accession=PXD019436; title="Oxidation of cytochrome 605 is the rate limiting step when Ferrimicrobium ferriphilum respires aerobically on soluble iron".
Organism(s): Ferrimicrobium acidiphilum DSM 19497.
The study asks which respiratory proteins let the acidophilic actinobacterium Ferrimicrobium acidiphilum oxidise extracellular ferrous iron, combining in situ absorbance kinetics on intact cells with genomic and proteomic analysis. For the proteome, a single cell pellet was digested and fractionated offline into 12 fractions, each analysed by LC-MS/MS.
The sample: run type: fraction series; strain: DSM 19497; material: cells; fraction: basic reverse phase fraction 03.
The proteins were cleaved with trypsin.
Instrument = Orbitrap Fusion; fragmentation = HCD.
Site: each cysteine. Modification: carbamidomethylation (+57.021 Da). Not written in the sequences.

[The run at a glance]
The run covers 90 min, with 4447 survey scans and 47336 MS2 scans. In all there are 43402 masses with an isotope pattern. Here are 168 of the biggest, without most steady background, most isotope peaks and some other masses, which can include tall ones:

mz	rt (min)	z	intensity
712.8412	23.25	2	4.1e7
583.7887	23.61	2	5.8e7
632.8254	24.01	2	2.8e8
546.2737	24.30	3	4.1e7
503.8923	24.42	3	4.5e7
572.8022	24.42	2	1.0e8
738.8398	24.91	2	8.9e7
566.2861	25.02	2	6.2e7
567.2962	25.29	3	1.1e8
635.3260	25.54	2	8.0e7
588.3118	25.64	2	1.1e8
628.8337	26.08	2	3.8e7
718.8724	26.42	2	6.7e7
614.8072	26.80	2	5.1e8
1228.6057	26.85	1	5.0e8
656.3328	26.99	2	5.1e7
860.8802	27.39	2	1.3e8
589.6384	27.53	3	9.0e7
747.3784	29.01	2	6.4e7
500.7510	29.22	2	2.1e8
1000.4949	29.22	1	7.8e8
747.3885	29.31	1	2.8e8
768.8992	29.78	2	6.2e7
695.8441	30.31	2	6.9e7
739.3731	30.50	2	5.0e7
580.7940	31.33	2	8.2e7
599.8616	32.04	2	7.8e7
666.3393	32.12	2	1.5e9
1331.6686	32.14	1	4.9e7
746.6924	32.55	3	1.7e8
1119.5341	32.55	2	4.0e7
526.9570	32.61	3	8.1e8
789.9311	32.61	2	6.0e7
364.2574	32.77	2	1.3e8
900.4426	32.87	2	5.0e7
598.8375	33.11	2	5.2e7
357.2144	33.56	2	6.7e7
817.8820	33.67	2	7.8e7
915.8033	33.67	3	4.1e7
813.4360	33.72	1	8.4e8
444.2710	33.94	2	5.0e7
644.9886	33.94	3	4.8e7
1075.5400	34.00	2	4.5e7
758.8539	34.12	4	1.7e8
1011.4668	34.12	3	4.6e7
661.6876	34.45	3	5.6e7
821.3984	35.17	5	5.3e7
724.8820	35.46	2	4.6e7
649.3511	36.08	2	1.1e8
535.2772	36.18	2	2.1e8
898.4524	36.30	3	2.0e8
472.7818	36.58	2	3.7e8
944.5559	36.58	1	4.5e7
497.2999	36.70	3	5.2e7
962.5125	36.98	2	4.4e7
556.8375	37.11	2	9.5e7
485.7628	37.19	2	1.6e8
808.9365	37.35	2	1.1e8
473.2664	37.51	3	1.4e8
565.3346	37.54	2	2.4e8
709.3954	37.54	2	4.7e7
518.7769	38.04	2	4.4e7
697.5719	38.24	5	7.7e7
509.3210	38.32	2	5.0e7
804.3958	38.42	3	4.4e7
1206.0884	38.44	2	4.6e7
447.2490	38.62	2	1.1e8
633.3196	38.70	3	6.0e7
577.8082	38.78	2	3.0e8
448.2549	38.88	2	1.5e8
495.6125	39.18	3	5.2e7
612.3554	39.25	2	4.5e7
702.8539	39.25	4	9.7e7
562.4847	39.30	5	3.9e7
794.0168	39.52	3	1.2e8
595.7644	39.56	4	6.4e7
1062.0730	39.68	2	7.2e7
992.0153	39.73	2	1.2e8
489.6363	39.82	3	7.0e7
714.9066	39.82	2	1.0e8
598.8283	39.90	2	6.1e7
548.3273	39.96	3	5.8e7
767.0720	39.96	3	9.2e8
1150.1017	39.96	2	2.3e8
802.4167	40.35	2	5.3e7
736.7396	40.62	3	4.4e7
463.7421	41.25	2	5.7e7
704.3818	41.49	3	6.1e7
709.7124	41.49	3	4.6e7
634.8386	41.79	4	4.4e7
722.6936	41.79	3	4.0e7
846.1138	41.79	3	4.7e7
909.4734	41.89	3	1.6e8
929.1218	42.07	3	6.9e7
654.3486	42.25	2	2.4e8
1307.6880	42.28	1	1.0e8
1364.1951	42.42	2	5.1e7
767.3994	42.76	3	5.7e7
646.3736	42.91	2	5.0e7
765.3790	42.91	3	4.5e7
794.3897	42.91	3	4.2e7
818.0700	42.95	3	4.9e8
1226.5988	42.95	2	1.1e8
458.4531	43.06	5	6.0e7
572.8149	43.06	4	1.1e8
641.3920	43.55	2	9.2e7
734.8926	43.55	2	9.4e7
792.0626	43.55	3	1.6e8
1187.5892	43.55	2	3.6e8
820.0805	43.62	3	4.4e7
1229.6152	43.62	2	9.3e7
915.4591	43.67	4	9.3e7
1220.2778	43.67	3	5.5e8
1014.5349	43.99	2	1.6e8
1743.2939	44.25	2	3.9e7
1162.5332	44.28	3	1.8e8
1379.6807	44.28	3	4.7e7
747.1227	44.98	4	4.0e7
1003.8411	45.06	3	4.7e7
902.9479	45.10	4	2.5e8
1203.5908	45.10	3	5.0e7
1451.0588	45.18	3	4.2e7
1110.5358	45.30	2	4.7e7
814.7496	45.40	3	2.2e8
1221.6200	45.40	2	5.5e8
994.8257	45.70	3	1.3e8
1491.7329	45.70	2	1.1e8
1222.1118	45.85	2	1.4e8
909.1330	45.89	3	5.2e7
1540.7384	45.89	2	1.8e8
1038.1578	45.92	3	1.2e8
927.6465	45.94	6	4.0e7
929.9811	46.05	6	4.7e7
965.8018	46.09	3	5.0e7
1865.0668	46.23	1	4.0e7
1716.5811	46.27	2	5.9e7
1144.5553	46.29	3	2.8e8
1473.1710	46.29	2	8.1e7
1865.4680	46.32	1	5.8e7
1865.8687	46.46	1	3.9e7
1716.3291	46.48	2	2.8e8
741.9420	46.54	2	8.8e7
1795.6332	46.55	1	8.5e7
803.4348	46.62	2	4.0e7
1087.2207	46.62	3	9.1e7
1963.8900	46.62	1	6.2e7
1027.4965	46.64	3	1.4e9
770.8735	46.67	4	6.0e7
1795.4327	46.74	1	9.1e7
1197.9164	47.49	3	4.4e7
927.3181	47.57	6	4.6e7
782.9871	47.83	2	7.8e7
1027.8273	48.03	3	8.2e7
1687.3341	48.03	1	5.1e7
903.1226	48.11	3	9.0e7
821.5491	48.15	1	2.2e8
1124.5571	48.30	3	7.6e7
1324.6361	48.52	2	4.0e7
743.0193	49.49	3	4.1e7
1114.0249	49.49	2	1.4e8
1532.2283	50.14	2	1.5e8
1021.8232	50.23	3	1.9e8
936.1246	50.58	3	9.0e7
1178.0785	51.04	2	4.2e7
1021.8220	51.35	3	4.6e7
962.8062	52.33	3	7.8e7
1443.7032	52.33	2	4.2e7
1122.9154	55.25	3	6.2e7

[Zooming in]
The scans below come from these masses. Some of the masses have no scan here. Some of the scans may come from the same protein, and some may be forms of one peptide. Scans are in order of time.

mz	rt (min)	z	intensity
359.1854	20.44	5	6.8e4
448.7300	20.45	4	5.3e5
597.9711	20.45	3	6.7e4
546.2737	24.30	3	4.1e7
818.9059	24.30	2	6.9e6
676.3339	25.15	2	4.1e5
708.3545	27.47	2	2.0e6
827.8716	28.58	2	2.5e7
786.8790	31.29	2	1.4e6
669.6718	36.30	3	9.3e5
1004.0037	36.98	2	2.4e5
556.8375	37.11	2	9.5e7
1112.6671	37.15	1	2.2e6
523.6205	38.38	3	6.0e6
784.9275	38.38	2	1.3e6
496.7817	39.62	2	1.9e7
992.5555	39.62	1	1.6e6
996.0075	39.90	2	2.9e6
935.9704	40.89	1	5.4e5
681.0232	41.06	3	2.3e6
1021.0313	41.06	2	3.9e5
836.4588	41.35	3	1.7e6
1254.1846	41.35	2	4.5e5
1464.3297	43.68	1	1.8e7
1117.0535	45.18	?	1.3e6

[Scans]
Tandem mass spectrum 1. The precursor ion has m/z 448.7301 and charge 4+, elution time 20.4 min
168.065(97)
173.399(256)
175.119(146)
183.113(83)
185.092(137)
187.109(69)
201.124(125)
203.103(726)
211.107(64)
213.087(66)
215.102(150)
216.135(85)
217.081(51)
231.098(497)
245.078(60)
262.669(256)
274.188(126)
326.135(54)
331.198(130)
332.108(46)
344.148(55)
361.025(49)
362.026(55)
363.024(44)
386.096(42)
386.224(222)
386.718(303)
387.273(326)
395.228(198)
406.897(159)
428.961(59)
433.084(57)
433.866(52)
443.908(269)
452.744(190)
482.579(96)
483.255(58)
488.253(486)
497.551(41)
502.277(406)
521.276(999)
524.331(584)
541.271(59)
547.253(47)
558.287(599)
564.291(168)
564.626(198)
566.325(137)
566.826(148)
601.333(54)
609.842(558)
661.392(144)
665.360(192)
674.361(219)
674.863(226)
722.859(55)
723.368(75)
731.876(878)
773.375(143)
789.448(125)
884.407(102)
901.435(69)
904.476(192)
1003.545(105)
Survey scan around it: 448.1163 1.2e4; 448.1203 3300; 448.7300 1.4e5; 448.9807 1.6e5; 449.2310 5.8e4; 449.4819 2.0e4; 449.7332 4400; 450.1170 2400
Best candidate: TEVDESKVDQHHIVR
Confidence: high
Protein: Prolyl tripeptidyl peptidase (ptpA2, A0A0D8FVB9)
Labelled peaks:
- y1, 175.119
- VD-28 internal, 187.109
- a2, 203.103
- b2-18, 213.087
- VD internal, 215.102
- SK internal, 216.135
- ES internal, 217.081
- b2, 231.098
- DE internal, 245.078
- y4^2, 262.669
- y2, 274.188
- EVD-18 internal, 326.135
- y5^2, 331.198
- DES internal, 332.108
- EVD internal, 344.148
- y6-17^2, 386.718
- y3, 387.273
- y6^2, 395.228
- y10^3, 406.897
- y7^2, 452.744
- y12^3, 488.253
- y8^2, 502.277
- y13^3, 521.276
- y4, 524.331
- y14^3, 564.291
- y14^3 iso1, 564.626
- y9^2, 566.325
- y9^2 iso1, 566.826
- y10-17^2, 601.333
- y10^2, 609.842
- y5, 661.392
- y11-18^2, 665.360
- y11^2, 674.361
- y11^2 iso1, 674.863
- y12-17^2, 723.368
- y12^2, 731.876
- y6, 789.448
- y7, 904.476
- y8, 1003.545

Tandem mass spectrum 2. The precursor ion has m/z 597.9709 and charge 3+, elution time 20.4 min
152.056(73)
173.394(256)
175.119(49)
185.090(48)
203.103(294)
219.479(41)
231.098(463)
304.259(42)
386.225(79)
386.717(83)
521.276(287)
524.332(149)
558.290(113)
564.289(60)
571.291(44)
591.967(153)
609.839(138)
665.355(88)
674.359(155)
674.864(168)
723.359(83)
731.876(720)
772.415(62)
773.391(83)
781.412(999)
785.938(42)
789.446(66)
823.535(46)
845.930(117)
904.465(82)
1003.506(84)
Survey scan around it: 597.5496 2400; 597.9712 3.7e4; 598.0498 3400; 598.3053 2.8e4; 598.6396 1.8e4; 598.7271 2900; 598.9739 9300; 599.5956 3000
Same neutral mass as scan 1, at another charge and at about the same time. Shared peaks include that scan's y4, y6, y7, y10^2, y11^2, y12^2, y13^3 and y14^3.
Best candidate: TEVDESKVDQHHIVR
Confidence: high
Protein: Prolyl tripeptidyl peptidase (ptpA2, A0A0D8FVB9)
Labelled peaks:
- y1, 175.119
- a2, 203.103
- b2, 231.098
- y6-17^2, 386.717
- y13^3, 521.276
- y4, 524.332
- y14^3, 564.289
- precursor-18^3, 591.967
- y10^2, 609.839
- y11-18^2, 665.355
- y11^2, 674.359
- y11^2 iso1, 674.864
- y12-17^2, 723.359
- y12^2, 731.876
- y6-17, 772.415
- y13^2, 781.412
- y6, 789.446
- y14^2, 845.930
- y7, 904.465

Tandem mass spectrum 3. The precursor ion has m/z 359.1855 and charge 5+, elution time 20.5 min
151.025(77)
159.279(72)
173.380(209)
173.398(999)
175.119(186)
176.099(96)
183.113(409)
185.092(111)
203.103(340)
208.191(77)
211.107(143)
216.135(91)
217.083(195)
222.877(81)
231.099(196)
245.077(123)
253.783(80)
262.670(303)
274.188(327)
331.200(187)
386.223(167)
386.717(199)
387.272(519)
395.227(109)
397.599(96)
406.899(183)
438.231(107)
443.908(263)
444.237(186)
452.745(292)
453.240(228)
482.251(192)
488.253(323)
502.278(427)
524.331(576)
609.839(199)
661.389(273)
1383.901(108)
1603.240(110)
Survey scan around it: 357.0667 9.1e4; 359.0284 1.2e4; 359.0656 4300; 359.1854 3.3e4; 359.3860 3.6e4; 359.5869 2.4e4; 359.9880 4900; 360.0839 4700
Same neutral mass as scan 1, at another charge and at about the same time. The peaks in common include scan 1's y5, y5^2, y6^2, y7^2, y8^2, y10^2, y10^3 and y12^3.
Best candidate: TEVDESKVDQHHIVR
Confidence: high
Protein: Prolyl tripeptidyl peptidase (ptpA2, A0A0D8FVB9)
Labelled peaks:
- y1, 175.119
- a2, 203.103
- SK internal, 216.135
- ES internal, 217.083
- b2, 231.099
- DE internal, 245.077
- y4^2, 262.670
- y2, 274.188
- y5^2, 331.200
- y6-17^2, 386.717
- y3, 387.272
- y6^2, 395.227
- y10^3, 406.899
- y7^2, 452.745
- y12^3, 488.253
- y8^2, 502.278
- y4, 524.331
- y10^2, 609.839
- y5, 661.389

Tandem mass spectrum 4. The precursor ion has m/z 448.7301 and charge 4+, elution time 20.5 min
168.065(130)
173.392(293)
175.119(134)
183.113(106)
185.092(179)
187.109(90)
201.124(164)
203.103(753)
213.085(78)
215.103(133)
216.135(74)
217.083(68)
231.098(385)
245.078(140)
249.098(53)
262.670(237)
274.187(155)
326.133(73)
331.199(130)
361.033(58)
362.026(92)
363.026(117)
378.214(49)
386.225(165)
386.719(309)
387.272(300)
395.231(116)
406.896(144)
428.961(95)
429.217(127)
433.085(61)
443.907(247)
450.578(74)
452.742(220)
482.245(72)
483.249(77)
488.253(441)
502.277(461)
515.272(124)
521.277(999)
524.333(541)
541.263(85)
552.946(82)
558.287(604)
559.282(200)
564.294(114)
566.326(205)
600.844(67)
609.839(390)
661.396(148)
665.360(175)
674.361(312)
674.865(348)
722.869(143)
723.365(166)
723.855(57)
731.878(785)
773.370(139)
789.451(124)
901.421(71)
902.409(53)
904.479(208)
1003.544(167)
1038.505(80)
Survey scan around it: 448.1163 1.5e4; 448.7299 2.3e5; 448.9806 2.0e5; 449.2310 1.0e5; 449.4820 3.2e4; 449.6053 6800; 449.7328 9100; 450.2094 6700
The same precursor as scan 1 and at about the same time. The peaks in common include that scan's y9^2, y10^2, y10^3, y11^2, y12^2, y12^3, y13^3 and y14^3.
Best candidate: TEVDESKVDQHHIVR
Confidence: high
Protein: Prolyl tripeptidyl peptidase (ptpA2, A0A0D8FVB9)
Labelled peaks:
- y1, 175.119
- VD-28 internal, 187.109
- a2, 203.103
- b2-18, 213.085
- VD internal, 215.103
- SK internal, 216.135
- ES internal, 217.083
- b2, 231.098
- DE internal, 245.078
- y4^2, 262.670
- y2, 274.187
- y5^2, 331.199
- y6-17^2, 386.719
- y3, 387.272
- y6^2, 395.231
- y10^3, 406.896
- y7^2, 452.742
- y12^3, 488.253
- y8^2, 502.277
- y13^3, 521.277
- y4, 524.333
- y14^3, 564.294
- y9^2, 566.326
- y10-18^2, 600.844
- y10^2, 609.839
- y5, 661.396
- y11-18^2, 665.360
- y11^2, 674.361
- y11^2 iso1, 674.865
- y12-18^2, 722.869
- y12-17^2, 723.365
- y12^2, 731.878
- y6, 789.451
- y7, 904.479
- y8, 1003.544

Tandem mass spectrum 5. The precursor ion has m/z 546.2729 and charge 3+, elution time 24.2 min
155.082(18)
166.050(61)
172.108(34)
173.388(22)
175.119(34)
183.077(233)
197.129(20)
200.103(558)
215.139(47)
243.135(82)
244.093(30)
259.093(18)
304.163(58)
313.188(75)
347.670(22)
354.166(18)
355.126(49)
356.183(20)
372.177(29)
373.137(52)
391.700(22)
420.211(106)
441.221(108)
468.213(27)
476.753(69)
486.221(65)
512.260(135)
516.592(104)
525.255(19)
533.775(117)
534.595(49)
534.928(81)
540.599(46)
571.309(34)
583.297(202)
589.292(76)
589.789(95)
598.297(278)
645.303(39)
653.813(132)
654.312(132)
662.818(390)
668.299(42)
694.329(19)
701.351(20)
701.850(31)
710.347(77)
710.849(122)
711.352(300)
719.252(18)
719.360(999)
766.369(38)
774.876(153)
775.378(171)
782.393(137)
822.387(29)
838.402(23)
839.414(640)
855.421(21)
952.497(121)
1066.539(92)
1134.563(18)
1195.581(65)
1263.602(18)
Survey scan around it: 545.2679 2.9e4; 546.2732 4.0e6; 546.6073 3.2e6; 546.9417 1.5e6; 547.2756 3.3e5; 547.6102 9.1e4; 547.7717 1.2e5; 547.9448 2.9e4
Best candidate: AQLEENLGAQAAHER
Confidence: high
Protein: L-glyceraldehyde 3-phosphate reductase (gpr1, A0A0D8FWV0)
Labelled peaks:
- a2, 172.108
- y1, 175.119
- b2-17, 183.077
- b2, 200.103
- LE-28 internal, 215.139
- LE internal, 243.135
- EN internal, 244.093
- EE internal, 259.093
- y2, 304.163
- b3, 313.188
- y6-17^2, 347.670
- LEE-18 internal, 354.166
- EEN-18 internal, 355.126
- y6^2, 356.183
- LEE internal, 372.177
- EEN internal, 373.137
- y7^2, 391.700
- y8^2, 420.211
- y3, 441.221
- y9^2, 476.753
- LEEN internal, 486.221
- y4, 512.260
- y10^2, 533.775
- precursor-17^3, 540.599
- y5, 583.297
- y11-18^2, 589.292
- y11-18^2 iso1, 589.789
- y11^2, 598.297
- y12-18^2, 653.813
- y12-18^2 iso1, 654.312
- y12^2, 662.818
- y6-17, 694.329
- y13-17^2, 710.849
- y6, 711.352
- y13^2, 719.360
- y14-17^2, 774.876
- y14-17^2 iso1, 775.378
- y7, 782.393
- y8-17, 822.387
- b8-17, 838.402
- y8, 839.414
- b8, 855.421
- y9, 952.497
- y10, 1066.539
- y11, 1195.581

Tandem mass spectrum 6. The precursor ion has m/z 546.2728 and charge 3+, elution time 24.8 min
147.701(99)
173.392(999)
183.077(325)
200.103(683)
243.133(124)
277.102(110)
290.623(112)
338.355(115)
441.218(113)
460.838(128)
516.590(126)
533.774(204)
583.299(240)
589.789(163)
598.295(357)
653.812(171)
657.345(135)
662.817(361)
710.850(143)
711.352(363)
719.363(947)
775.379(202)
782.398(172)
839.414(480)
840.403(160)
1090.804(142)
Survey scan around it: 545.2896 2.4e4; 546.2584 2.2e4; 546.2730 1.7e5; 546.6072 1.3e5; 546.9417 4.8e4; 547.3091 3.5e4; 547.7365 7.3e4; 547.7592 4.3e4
The same precursor as scan 5. The peaks in common include scan 5's y5, y6, y7, y8, y10^2, y11^2, y12^2 and y13^2.
Best candidate: AQLEENLGAQAAHER
Confidence: high
Protein: L-glyceraldehyde 3-phosphate reductase (gpr1, A0A0D8FWV0)
Labelled peaks:
- b2-17, 183.077
- b2, 200.103
- LE internal, 243.133
- y3, 441.218
- y10^2, 533.774
- y5, 583.299
- y11-17^2, 589.789
- y11^2, 598.295
- y12-18^2, 653.812
- y12^2, 662.817
- y13-17^2, 710.850
- y6, 711.352
- y13^2, 719.363
- y7, 782.398
- y8, 839.414

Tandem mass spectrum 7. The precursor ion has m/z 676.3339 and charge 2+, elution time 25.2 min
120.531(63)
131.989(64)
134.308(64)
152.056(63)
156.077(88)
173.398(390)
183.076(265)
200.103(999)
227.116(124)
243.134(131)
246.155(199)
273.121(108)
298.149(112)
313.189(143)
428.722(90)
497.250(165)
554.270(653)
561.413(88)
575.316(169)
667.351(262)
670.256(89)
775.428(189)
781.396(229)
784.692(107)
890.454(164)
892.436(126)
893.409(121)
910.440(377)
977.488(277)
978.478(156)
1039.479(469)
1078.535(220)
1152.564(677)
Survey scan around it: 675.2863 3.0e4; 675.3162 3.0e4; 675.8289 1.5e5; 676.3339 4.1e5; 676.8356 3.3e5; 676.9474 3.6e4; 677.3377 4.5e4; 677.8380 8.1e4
Relative to scan 6, the neutral mass is about 285.14 Da lighter. Shared peaks include scan 6's b2. Moved by the same mass: scan 6's y3 to 156.077 (y1 here), y5 to 298.149 (y3 here), y7 to 497.250 (y5 here), y8 to 554.270 (y6 here).
Best candidate: AQLEENLGAQAAH
Confidence: high
Protein: L-glyceraldehyde 3-phosphate reductase (gpr1, A0A0D8FWV0)
Labelled peaks:
- y1, 156.077
- b2-17, 183.076
- b2, 200.103
- y2, 227.116
- LE internal, 243.134
- y3, 298.149
- b3, 313.189
- y5, 497.250
- y6, 554.270
- y7, 667.351
- y8, 781.396
- y9-18, 892.436
- y9-17, 893.409
- y9, 910.440
- y10, 1039.479
- y11, 1152.564

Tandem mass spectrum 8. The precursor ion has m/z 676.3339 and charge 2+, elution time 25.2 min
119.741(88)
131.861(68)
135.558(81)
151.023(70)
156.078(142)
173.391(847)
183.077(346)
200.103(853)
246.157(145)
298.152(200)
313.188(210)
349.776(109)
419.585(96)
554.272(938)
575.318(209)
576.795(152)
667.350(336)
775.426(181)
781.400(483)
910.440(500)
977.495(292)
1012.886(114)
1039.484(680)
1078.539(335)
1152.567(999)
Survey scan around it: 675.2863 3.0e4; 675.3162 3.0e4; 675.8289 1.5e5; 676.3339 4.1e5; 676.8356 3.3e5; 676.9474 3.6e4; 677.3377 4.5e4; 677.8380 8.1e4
Same precursor as scan 7 and at about the same time. Recurring here: scan 7's y1, y3, y6, y7, y8, y9, y10 and y11.
Best candidate: AQLEENLGAQAAH
Confidence: high
Protein: L-glyceraldehyde 3-phosphate reductase (gpr1, A0A0D8FWV0)
Labelled peaks:
- y1, 156.078
- b2-17, 183.077
- b2, 200.103
- y3, 298.152
- b3, 313.188
- y6, 554.272
- y11^2, 576.795
- y7, 667.350
- y8, 781.400
- y9, 910.440
- y10, 1039.484
- y11, 1152.567

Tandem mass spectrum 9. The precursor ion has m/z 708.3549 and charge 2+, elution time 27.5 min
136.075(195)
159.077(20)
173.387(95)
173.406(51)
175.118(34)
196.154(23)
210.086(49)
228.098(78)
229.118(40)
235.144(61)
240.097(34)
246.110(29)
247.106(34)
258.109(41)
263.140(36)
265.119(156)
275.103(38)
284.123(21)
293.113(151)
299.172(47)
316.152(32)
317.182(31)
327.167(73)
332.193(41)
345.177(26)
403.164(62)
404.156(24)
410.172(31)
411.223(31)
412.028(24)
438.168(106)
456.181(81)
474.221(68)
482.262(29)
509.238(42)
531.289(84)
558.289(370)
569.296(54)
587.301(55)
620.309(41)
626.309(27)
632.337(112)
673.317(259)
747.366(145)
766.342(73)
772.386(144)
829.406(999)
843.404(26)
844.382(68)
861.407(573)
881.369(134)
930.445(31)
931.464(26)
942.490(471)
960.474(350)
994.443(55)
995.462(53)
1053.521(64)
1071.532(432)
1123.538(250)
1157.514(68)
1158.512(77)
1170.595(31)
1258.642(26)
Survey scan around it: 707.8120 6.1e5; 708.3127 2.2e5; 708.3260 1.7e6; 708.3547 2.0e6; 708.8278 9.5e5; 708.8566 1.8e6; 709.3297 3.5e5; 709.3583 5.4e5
Best candidate: ASSVELGVDPEGGAK
Confidence: high
Protein: DNA topoisomerase 1 (topA, A0A0D8FUM1)
Labelled peaks:
- b2, 159.077
- b3-18, 228.098
- VE internal, 229.118
- b3, 246.110
- PEG internal, 284.123
- SVE internal, 316.152
- a4, 317.182
- b4-18, 327.167
- y4, 332.193
- b4, 345.177
- b5, 474.221
- y6, 558.289
- b6-18, 569.296
- b6, 587.301
- y13-18^2, 620.309
- b7-18, 626.309
- y7, 673.317
- y8, 772.386
- y9, 829.406
- y10, 942.490
- y11-18, 1053.521
- y11, 1071.532
- b12-18, 1123.538
- y12, 1170.595

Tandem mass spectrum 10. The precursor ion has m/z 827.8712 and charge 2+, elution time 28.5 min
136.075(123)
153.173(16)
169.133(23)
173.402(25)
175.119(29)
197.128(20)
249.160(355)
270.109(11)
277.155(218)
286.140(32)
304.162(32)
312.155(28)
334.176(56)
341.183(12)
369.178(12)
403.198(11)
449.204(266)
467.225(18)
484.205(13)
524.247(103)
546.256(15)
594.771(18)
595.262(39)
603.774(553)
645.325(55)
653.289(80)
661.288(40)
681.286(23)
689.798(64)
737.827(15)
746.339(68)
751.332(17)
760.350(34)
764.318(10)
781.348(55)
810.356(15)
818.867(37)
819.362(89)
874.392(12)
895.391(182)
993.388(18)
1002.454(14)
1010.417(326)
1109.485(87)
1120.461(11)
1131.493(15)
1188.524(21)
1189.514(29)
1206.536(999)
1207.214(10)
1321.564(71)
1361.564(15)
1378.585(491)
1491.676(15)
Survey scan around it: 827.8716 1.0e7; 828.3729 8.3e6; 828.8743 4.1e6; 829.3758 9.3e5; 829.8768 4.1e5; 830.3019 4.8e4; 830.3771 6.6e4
Best candidate: YLGDPVDNQEGYER
Confidence: high
Protein: Prolyl tripeptidyl peptidase (ptpA2, A0A0D8FVB9)
Labelled peaks:
- immonium Y, 136.075
- PV-28 internal, 169.133
- y1, 175.119
- PV internal, 197.128
- a2, 249.160
- GDP internal, 270.109
- b2, 277.155
- LGD internal, 286.140
- y2, 304.162
- DPV internal, 312.155
- b3, 334.176
- GDPV internal, 369.178
- b4, 449.204
- y3, 467.225
- y4, 524.247
- b5, 546.256
- y10-18^2, 594.771
- y10-17^2, 595.262
- y10^2, 603.774
- b6, 645.325
- y5, 653.289
- y11^2, 661.288
- y12-17^2, 681.286
- y12^2, 689.798
- y13-17^2, 737.827
- y13^2, 746.339
- b7, 760.350
- y6-17, 764.318
- y6, 781.348
- precursor-18^2, 818.867
- precursor-17^2, 819.362
- b8, 874.392
- y7, 895.391
- y8-17, 993.388
- b9, 1002.454
- y8, 1010.417
- y9, 1109.485
- b10, 1131.493
- b11, 1188.524
- y10-17, 1189.514
- y10, 1206.536
- y11, 1321.564
- y12-17, 1361.564
- y12, 1378.585
- y13, 1491.676

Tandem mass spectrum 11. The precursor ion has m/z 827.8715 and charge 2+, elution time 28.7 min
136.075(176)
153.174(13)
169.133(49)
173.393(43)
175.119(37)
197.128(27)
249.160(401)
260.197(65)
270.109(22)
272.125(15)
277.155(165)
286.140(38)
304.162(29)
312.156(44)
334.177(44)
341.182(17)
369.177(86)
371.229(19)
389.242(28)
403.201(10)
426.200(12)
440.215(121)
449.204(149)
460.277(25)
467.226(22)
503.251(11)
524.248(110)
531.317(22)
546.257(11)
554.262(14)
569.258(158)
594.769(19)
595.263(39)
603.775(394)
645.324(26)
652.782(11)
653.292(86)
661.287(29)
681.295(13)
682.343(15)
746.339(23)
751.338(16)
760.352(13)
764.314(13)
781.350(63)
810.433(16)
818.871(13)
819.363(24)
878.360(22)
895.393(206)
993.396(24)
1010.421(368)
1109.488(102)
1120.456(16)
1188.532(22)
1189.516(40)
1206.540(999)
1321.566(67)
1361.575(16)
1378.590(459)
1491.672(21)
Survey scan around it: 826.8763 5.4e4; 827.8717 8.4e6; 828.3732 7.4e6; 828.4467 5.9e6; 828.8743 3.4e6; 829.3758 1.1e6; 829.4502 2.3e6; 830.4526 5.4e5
The same precursor as scan 10 and at about the same time. Shared peaks include scan 10's y9, y10, y10^2, y11, y11^2, y12, y13 and y13^2.
Best candidate: YLGDPVDNQEGYER
Confidence: high
Protein: Prolyl tripeptidyl peptidase (ptpA2, A0A0D8FVB9)
Labelled peaks:
- immonium Y, 136.075
- PV-28 internal, 169.133
- y1, 175.119
- PV internal, 197.128
- a2, 249.160
- GDP internal, 270.109
- b2, 277.155
- LGD internal, 286.140
- y2, 304.162
- DPV internal, 312.156
- b3, 334.177
- GDPV internal, 369.177
- PVDN internal, 426.200
- b4, 449.204
- y3, 467.226
- y4, 524.248
- b5, 546.257
- PVDNQ internal, 554.262
- y10-18^2, 594.769
- y10-17^2, 595.263
- y10^2, 603.775
- b6, 645.324
- y5, 653.292
- y11^2, 661.287
- y13^2, 746.339
- b7, 760.352
- y6, 781.350
- precursor-18^2, 818.871
- precursor-17^2, 819.363
- y7-17, 878.360
- y7, 895.393
- y8-17, 993.396
- y8, 1010.421
- y9, 1109.488
- y10-17, 1189.516
- y10, 1206.540
- y11, 1321.566
- y12-17, 1361.575
- y12, 1378.590
- y13, 1491.672

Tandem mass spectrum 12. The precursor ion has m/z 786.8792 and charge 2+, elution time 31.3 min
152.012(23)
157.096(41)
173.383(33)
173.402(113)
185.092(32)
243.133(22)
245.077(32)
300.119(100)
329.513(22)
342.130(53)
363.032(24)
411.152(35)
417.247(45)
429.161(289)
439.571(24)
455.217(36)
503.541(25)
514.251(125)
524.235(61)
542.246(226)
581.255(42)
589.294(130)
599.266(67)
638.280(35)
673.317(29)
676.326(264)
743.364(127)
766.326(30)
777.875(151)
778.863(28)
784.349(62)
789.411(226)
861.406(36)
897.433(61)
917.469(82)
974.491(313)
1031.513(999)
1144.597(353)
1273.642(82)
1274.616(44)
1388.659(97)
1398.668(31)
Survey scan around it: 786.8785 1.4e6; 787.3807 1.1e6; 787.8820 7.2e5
Best candidate: SPDELGGQLSGDELR
Confidence: high
Protein: DNA topoisomerase 1 (topA, A0A0D8FUM1)
Labelled peaks:
- a2, 157.096
- b2, 185.092
- EL internal, 243.133
- DE internal, 245.077
- b3, 300.119
- PDE internal, 342.130
- b4-18, 411.152
- y3, 417.247
- b4, 429.161
- PDEL internal, 455.217
- a5, 514.251
- b5-18, 524.235
- b5, 542.246
- b6-18, 581.255
- y5, 589.294
- b6, 599.266
- b7-18, 638.280
- y6, 676.326
- y14^2, 743.364
- precursor-18^2, 777.875
- b8, 784.349
- y7, 789.411
- b9, 897.433
- y8, 917.469
- y9, 974.491
- y10, 1031.513
- y11, 1144.597
- y12, 1273.642
- y13, 1388.659

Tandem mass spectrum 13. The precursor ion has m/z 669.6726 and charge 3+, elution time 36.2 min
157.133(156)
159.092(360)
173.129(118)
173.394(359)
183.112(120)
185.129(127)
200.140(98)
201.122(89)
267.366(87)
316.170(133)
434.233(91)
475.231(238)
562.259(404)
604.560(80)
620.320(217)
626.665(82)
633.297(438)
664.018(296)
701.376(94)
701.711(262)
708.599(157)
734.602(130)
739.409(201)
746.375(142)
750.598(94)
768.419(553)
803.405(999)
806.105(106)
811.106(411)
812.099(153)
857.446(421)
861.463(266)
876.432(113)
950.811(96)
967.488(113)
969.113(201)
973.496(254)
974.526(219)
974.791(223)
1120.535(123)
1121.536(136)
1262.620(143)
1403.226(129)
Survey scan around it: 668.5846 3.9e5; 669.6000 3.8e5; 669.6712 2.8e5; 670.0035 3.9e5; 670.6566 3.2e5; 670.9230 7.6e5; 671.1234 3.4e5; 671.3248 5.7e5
Best candidate: AIMASAGTAIM[Oxidation]GIGIASGENR
Confidence: fairly high
Protein: Cell division protein FtsZ (ftsZ, A0A0D8FTN2)
Labelled peaks:
- a2, 157.133
- b2, 185.129
- b3, 316.170
- y4, 475.231
- y5, 562.259
- y6, 633.297
- y7, 746.375
- y8, 803.405
- y11, 1120.535
- y11 iso1, 1121.536

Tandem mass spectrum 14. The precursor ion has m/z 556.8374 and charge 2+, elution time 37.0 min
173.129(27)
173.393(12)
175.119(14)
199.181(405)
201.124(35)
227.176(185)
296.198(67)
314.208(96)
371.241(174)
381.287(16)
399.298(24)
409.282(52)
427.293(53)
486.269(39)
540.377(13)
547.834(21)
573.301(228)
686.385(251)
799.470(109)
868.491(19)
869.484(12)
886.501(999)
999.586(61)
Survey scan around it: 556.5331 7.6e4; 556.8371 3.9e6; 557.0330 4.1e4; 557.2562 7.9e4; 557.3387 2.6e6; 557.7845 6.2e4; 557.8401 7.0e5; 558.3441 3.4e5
Best candidate: IISLLSDPVR
Confidence: high
Protein: Dihydrolipoamide acetyltransferase component of pyruvate dehydrogenase complex (pdhC2, A0A0D8FX82)
Labelled peaks:
- IS-28 internal, 173.129
- y1, 175.119
- a2, 199.181
- IS internal, 201.124
- b2, 227.176
- b3-18, 296.198
- b3, 314.208
- y3, 371.241
- a4, 399.298
- b4-18, 409.282
- b4, 427.293
- y4, 486.269
- b5, 540.377
- precursor-18^2, 547.834
- y5, 573.301
- y6, 686.385
- y7, 799.470
- y8-18, 868.491
- y8, 886.501
- y9, 999.586

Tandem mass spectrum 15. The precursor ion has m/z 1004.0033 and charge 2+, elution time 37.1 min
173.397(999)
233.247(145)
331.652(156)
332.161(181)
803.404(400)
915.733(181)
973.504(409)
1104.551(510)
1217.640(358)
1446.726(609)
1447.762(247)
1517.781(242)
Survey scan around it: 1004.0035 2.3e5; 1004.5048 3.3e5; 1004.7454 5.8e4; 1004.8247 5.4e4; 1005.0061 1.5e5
Best candidate: AIM[Oxidation]ASAGTAIMGIGIASGENR
Confidence: fairly high
Protein: Cell division protein FtsZ (ftsZ, A0A0D8FTN2)
Labelled peaks:
- b3, 332.161
- y8, 803.404
- y10, 973.504
- y11, 1104.551
- y12, 1217.640
- y15, 1446.726
- y16, 1517.781

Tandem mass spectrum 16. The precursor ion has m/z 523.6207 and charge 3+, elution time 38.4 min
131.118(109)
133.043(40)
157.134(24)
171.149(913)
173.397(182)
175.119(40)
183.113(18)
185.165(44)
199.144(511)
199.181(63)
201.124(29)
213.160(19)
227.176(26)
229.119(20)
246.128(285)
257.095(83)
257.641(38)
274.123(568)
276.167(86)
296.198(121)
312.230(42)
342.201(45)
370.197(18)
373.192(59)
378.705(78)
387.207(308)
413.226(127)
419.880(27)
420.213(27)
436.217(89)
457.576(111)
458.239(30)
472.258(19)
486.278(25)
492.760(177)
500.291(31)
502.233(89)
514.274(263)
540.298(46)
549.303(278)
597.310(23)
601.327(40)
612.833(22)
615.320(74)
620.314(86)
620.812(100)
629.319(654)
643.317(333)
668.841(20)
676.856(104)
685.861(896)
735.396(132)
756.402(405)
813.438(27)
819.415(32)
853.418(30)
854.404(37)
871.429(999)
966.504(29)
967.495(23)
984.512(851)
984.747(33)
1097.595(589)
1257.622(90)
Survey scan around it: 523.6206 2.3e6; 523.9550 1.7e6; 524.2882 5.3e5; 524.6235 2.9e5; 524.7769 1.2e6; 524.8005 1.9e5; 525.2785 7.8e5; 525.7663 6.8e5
Best candidate: VVLCLLDLETHTR
Confidence: high
Protein: Prolyl tripeptidyl peptidase (ptpA2, A0A0D8FVB9)
Labelled peaks:
- immonium C(cam), 133.043
- a2, 171.149
- y1, 175.119
- VL-28 internal, 185.165
- b2, 199.144
- LL-28 internal, 199.181
- LD-28 internal, 201.124
- VL internal, 213.160
- LL internal, 227.176
- LD internal, 229.119
- LC-28 internal, 246.128
- y4^2, 257.641
- LC internal, 274.123
- y2, 276.167
- b3, 312.230
- LLD internal, 342.201
- VLC internal, 373.192
- y6^2, 378.705
- LCL internal, 387.207
- y3, 413.226
- y10^3, 419.880
- y10^3 iso1, 420.213
- y7^2, 436.217
- y11^3, 457.576
- b4, 472.258
- VLCL internal, 486.278
- y8^2, 492.760
- LCLL internal, 500.291
- CLLD internal, 502.233
- y4, 514.274
- y9-18^2, 540.298
- y9^2, 549.303
- y10-18^2, 620.314
- y10-18^2 iso1, 620.812
- y10^2, 629.319
- y5, 643.317
- y11-18^2, 676.856
- y11^2, 685.861
- y12^2, 735.396
- y6, 756.402
- y7-18, 853.418
- y7-17, 854.404
- y7, 871.429
- y8-18, 966.504
- y8-17, 967.495
- y8, 984.512
- y9, 1097.595
- y10, 1257.622

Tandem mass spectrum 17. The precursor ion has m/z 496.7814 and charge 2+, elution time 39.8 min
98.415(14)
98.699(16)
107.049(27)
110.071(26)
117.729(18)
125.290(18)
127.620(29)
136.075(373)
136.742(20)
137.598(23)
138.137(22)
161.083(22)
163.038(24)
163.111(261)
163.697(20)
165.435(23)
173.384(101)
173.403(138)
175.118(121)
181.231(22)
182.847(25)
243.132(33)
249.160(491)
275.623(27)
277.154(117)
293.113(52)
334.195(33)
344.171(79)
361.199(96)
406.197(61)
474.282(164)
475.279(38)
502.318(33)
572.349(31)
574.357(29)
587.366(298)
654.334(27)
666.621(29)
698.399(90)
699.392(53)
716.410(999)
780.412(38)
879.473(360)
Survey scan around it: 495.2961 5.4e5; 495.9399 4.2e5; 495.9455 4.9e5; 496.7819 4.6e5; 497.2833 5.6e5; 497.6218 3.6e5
Best candidate: LYELIWR
Confidence: high
Protein: DNA topoisomerase 1 (topA, A0A0D8FUM1)
Labelled peaks:
- immonium Y, 136.075
- y1, 175.118
- EL internal, 243.132
- a2, 249.160
- b2, 277.154
- YE internal, 293.113
- y2-17, 344.171
- y2, 361.199
- b3, 406.197
- y3, 474.282
- y4, 587.366
- y5-18, 698.399
- y5, 716.410
- y6, 879.473

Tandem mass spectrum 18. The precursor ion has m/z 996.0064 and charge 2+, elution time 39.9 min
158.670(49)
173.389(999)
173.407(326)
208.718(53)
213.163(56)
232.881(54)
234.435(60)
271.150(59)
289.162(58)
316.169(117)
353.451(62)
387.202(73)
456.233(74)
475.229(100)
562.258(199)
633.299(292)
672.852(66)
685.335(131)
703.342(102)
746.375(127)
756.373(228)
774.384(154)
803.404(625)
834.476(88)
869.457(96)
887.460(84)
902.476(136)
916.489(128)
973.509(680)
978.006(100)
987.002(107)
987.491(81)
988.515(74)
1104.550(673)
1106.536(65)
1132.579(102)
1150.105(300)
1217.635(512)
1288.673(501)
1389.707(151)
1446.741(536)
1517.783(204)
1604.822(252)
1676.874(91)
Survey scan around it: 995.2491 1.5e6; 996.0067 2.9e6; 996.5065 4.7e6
Relative to scan 15, the neutral mass is about 15.99 Da lighter. Recurring here: that scan's y8, y10, y11, y12, y15 and y16. Moved by the same mass: that scan's b3 to 316.169.
Best candidate: AIMASAGTAIMGIGIASGENR
Confidence: high
Protein: Cell division protein FtsZ (ftsZ, A0A0D8FTN2)
Labelled peaks:
- y2-18, 271.150
- y2, 289.162
- b3, 316.169
- b4, 387.202
- b5-18, 456.233
- y4, 475.229
- y5, 562.258
- y6, 633.299
- b8-18, 685.335
- b8, 703.342
- y7, 746.375
- b9-18, 756.373
- b9, 774.384
- y8, 803.404
- b10-18, 869.457
- b10, 887.460
- y9, 916.489
- y10, 973.509
- precursor-18^2, 987.002
- precursor-17^2, 987.491
- y11, 1104.550
- y12, 1217.635
- y13, 1288.673
- y14, 1389.707
- y15, 1446.741
- y16, 1517.783
- y17, 1604.822

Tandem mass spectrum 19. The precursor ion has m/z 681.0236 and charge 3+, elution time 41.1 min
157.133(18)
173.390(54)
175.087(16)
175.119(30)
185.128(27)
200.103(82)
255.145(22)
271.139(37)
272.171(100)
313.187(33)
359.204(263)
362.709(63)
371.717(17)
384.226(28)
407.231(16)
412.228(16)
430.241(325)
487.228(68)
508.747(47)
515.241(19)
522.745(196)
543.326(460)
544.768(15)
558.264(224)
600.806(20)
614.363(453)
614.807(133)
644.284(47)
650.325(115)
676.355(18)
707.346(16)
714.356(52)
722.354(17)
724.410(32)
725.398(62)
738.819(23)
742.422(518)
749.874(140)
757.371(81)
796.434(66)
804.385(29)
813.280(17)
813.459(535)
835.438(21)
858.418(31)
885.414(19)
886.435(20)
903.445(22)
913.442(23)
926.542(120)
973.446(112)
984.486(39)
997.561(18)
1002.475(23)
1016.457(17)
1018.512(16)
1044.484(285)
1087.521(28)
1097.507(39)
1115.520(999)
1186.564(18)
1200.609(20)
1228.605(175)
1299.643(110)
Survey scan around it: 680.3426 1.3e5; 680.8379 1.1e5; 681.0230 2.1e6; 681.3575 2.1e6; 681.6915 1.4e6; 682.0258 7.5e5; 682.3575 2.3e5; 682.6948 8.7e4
Best candidate: MVFHEITDAAIAQALASPR
Confidence: high
Protein: DNA topoisomerase 1 (topA, A0A0D8FUM1)
Labelled peaks:
- AI-28 internal, 157.133
- y1, 175.119
- AI internal, 185.128
- AQ internal, 200.103
- y2-17, 255.145
- AQA internal, 271.139
- y2, 272.171
- IAQ internal, 313.187
- y3, 359.204
- y7-18^2, 362.709
- y7^2, 371.717
- AIAQ internal, 384.226
- y8^2, 407.231
- y4-18, 412.228
- y4, 430.241
- b8^2, 487.228
- b4, 515.241
- b9^2, 522.745
- y5, 543.326
- b10^2, 558.264
- y6, 614.363
- b11^2, 614.807
- b5, 644.284
- b12^2, 650.325
- b13^2, 714.356
- y7-18, 724.410
- y7-17, 725.398
- y7, 742.422
- b14^2, 749.874
- b6, 757.371
- y8-17, 796.434
- y8, 813.459
- b7, 858.418
- y9, 926.542
- b8, 973.446
- b9, 1044.484
- a10, 1087.521
- b10-18, 1097.507
- b10, 1115.520
- a11, 1200.609
- b11, 1228.605
- b12, 1299.643

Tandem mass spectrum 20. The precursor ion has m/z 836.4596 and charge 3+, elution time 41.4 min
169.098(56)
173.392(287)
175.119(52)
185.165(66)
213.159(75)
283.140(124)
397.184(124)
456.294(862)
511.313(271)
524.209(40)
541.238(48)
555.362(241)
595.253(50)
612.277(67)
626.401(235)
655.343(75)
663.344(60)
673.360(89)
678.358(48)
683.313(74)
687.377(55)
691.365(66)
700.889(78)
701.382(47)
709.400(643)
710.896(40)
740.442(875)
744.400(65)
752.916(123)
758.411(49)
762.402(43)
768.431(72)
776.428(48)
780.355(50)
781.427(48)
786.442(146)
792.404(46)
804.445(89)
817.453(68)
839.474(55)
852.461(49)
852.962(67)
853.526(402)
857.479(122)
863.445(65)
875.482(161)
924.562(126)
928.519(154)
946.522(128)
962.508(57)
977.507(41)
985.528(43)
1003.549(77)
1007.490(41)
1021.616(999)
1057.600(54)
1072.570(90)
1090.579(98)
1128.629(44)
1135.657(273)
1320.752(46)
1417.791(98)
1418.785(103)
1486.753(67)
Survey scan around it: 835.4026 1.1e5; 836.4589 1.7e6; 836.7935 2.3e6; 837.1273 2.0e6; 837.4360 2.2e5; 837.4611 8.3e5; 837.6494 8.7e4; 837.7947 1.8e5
Best candidate: VLFETTLAAGSPGQNPAINAVPAIR
Confidence: high
Protein: Membrane transport protein mmpL8 (mmpL8, A0A0D8FY34)
Labelled peaks:
- PA internal, 169.098
- y1, 175.119
- a2, 185.165
- b2, 213.159
- PGQ internal, 283.140
- PGQN internal, 397.184
- y4, 456.294
- y10^2, 511.313
- y5, 555.362
- y6, 626.401
- b6-18, 673.360
- b6, 691.365
- y14-17^2, 700.889
- y14^2, 709.400
- y7, 740.442
- y15-17^2, 744.400
- y15^2, 752.916
- y16^2, 781.427
- b7-18, 786.442
- b7, 804.445
- y18^2, 852.461
- y18^2 iso1, 852.962
- y8, 853.526
- b8-18, 857.479
- b8, 875.482
- y9, 924.562
- b9-18, 928.519
- b9, 946.522
- b10-18, 985.528
- b10, 1003.549
- y10, 1021.616
- b11-18, 1072.570
- b11, 1090.579
- y11, 1135.657
- y13, 1320.752
- y14, 1417.791
- y14 iso1, 1418.785
- b15, 1486.753

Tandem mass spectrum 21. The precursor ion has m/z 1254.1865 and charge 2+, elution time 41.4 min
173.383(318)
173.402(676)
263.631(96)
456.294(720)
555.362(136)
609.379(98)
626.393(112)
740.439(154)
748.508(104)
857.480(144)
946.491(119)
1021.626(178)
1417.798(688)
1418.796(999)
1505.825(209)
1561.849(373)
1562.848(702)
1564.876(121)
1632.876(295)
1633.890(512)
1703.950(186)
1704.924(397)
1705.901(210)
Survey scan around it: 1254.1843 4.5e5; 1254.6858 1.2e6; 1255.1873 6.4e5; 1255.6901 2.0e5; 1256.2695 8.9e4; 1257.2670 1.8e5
Same neutral mass as scan 20, at another charge and at about the same time. Shared peaks include scan 20's y4, y5, y6, y7, y10 and y14.
Best candidate: VLFETTLAAGSPGQNPAINAVPAIR
Confidence: fairly high
Protein: Membrane transport protein mmpL8 (mmpL8, A0A0D8FY34)
Labelled peaks:
- y4, 456.294
- y5, 555.362
- y6-17, 609.379
- y6, 626.393
- y7, 740.439
- b8-18, 857.480
- y10, 1021.626
- y14, 1417.798
- y14 iso1, 1418.796
- y16, 1561.849
- y16 iso1, 1562.848
- y17, 1632.876
- y17 iso1, 1633.890
- y18, 1703.950

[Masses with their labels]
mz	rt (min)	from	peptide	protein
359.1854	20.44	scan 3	TEVDESKVDQHHIVR	ptpA2
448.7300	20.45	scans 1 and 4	TEVDESKVDQHHIVR	ptpA2
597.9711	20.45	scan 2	TEVDESKVDQHHIVR	ptpA2
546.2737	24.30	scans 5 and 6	AQLEENLGAQAAHER	gpr1
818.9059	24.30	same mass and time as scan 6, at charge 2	AQLEENLGAQAAHER	gpr1
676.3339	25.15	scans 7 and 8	AQLEENLGAQAAH	gpr1
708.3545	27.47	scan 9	ASSVELGVDPEGGAK	topA
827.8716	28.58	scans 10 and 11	YLGDPVDNQEGYER	ptpA2
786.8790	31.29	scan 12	SPDELGGQLSGDELR	topA
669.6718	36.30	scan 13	AIMASAGTAIM[Oxidation]GIGIASGENR	ftsZ
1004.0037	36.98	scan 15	AIM[Oxidation]ASAGTAIMGIGIASGENR	ftsZ
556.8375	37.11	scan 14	IISLLSDPVR	pdhC2
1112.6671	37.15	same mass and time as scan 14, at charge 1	IISLLSDPVR	pdhC2
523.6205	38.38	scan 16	VVLCLLDLETHTR	ptpA2
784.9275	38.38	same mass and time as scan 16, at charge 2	VVLCLLDLETHTR	ptpA2
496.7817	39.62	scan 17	LYELIWR	topA
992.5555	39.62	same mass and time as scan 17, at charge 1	LYELIWR	topA
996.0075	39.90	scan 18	AIMASAGTAIMGIGIASGENR	ftsZ
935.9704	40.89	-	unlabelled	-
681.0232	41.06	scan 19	MVFHEITDAAIAQALASPR	topA
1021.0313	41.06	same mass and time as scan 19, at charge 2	MVFHEITDAAIAQALASPR	topA
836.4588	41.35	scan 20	VLFETTLAAGSPGQNPAINAVPAIR	mmpL8
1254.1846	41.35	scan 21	VLFETTLAAGSPGQNPAINAVPAIR	mmpL8
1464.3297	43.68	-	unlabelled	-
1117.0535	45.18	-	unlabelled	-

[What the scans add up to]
- Scans 1, 2, 3, 4, 10, 11 and 16: 3 peptides of Prolyl tripeptidyl peptidase (ptpA2, A0A0D8FVB9). These scans cover residues 195-209, 232-244 and 599-612 of its 697 residues.
- Scans 5, 6, 7 and 8: 2 peptides of L-glyceraldehyde 3-phosphate reductase (gpr1, A0A0D8FWV0). These scans cover residues 291-305 of its 321 residues.
- Scans 9, 12, 17 and 19: 4 peptides of DNA topoisomerase 1 (topA, A0A0D8FUM1). These scans cover residues 121-139, 384-405 and 797-811 of its 862 residues.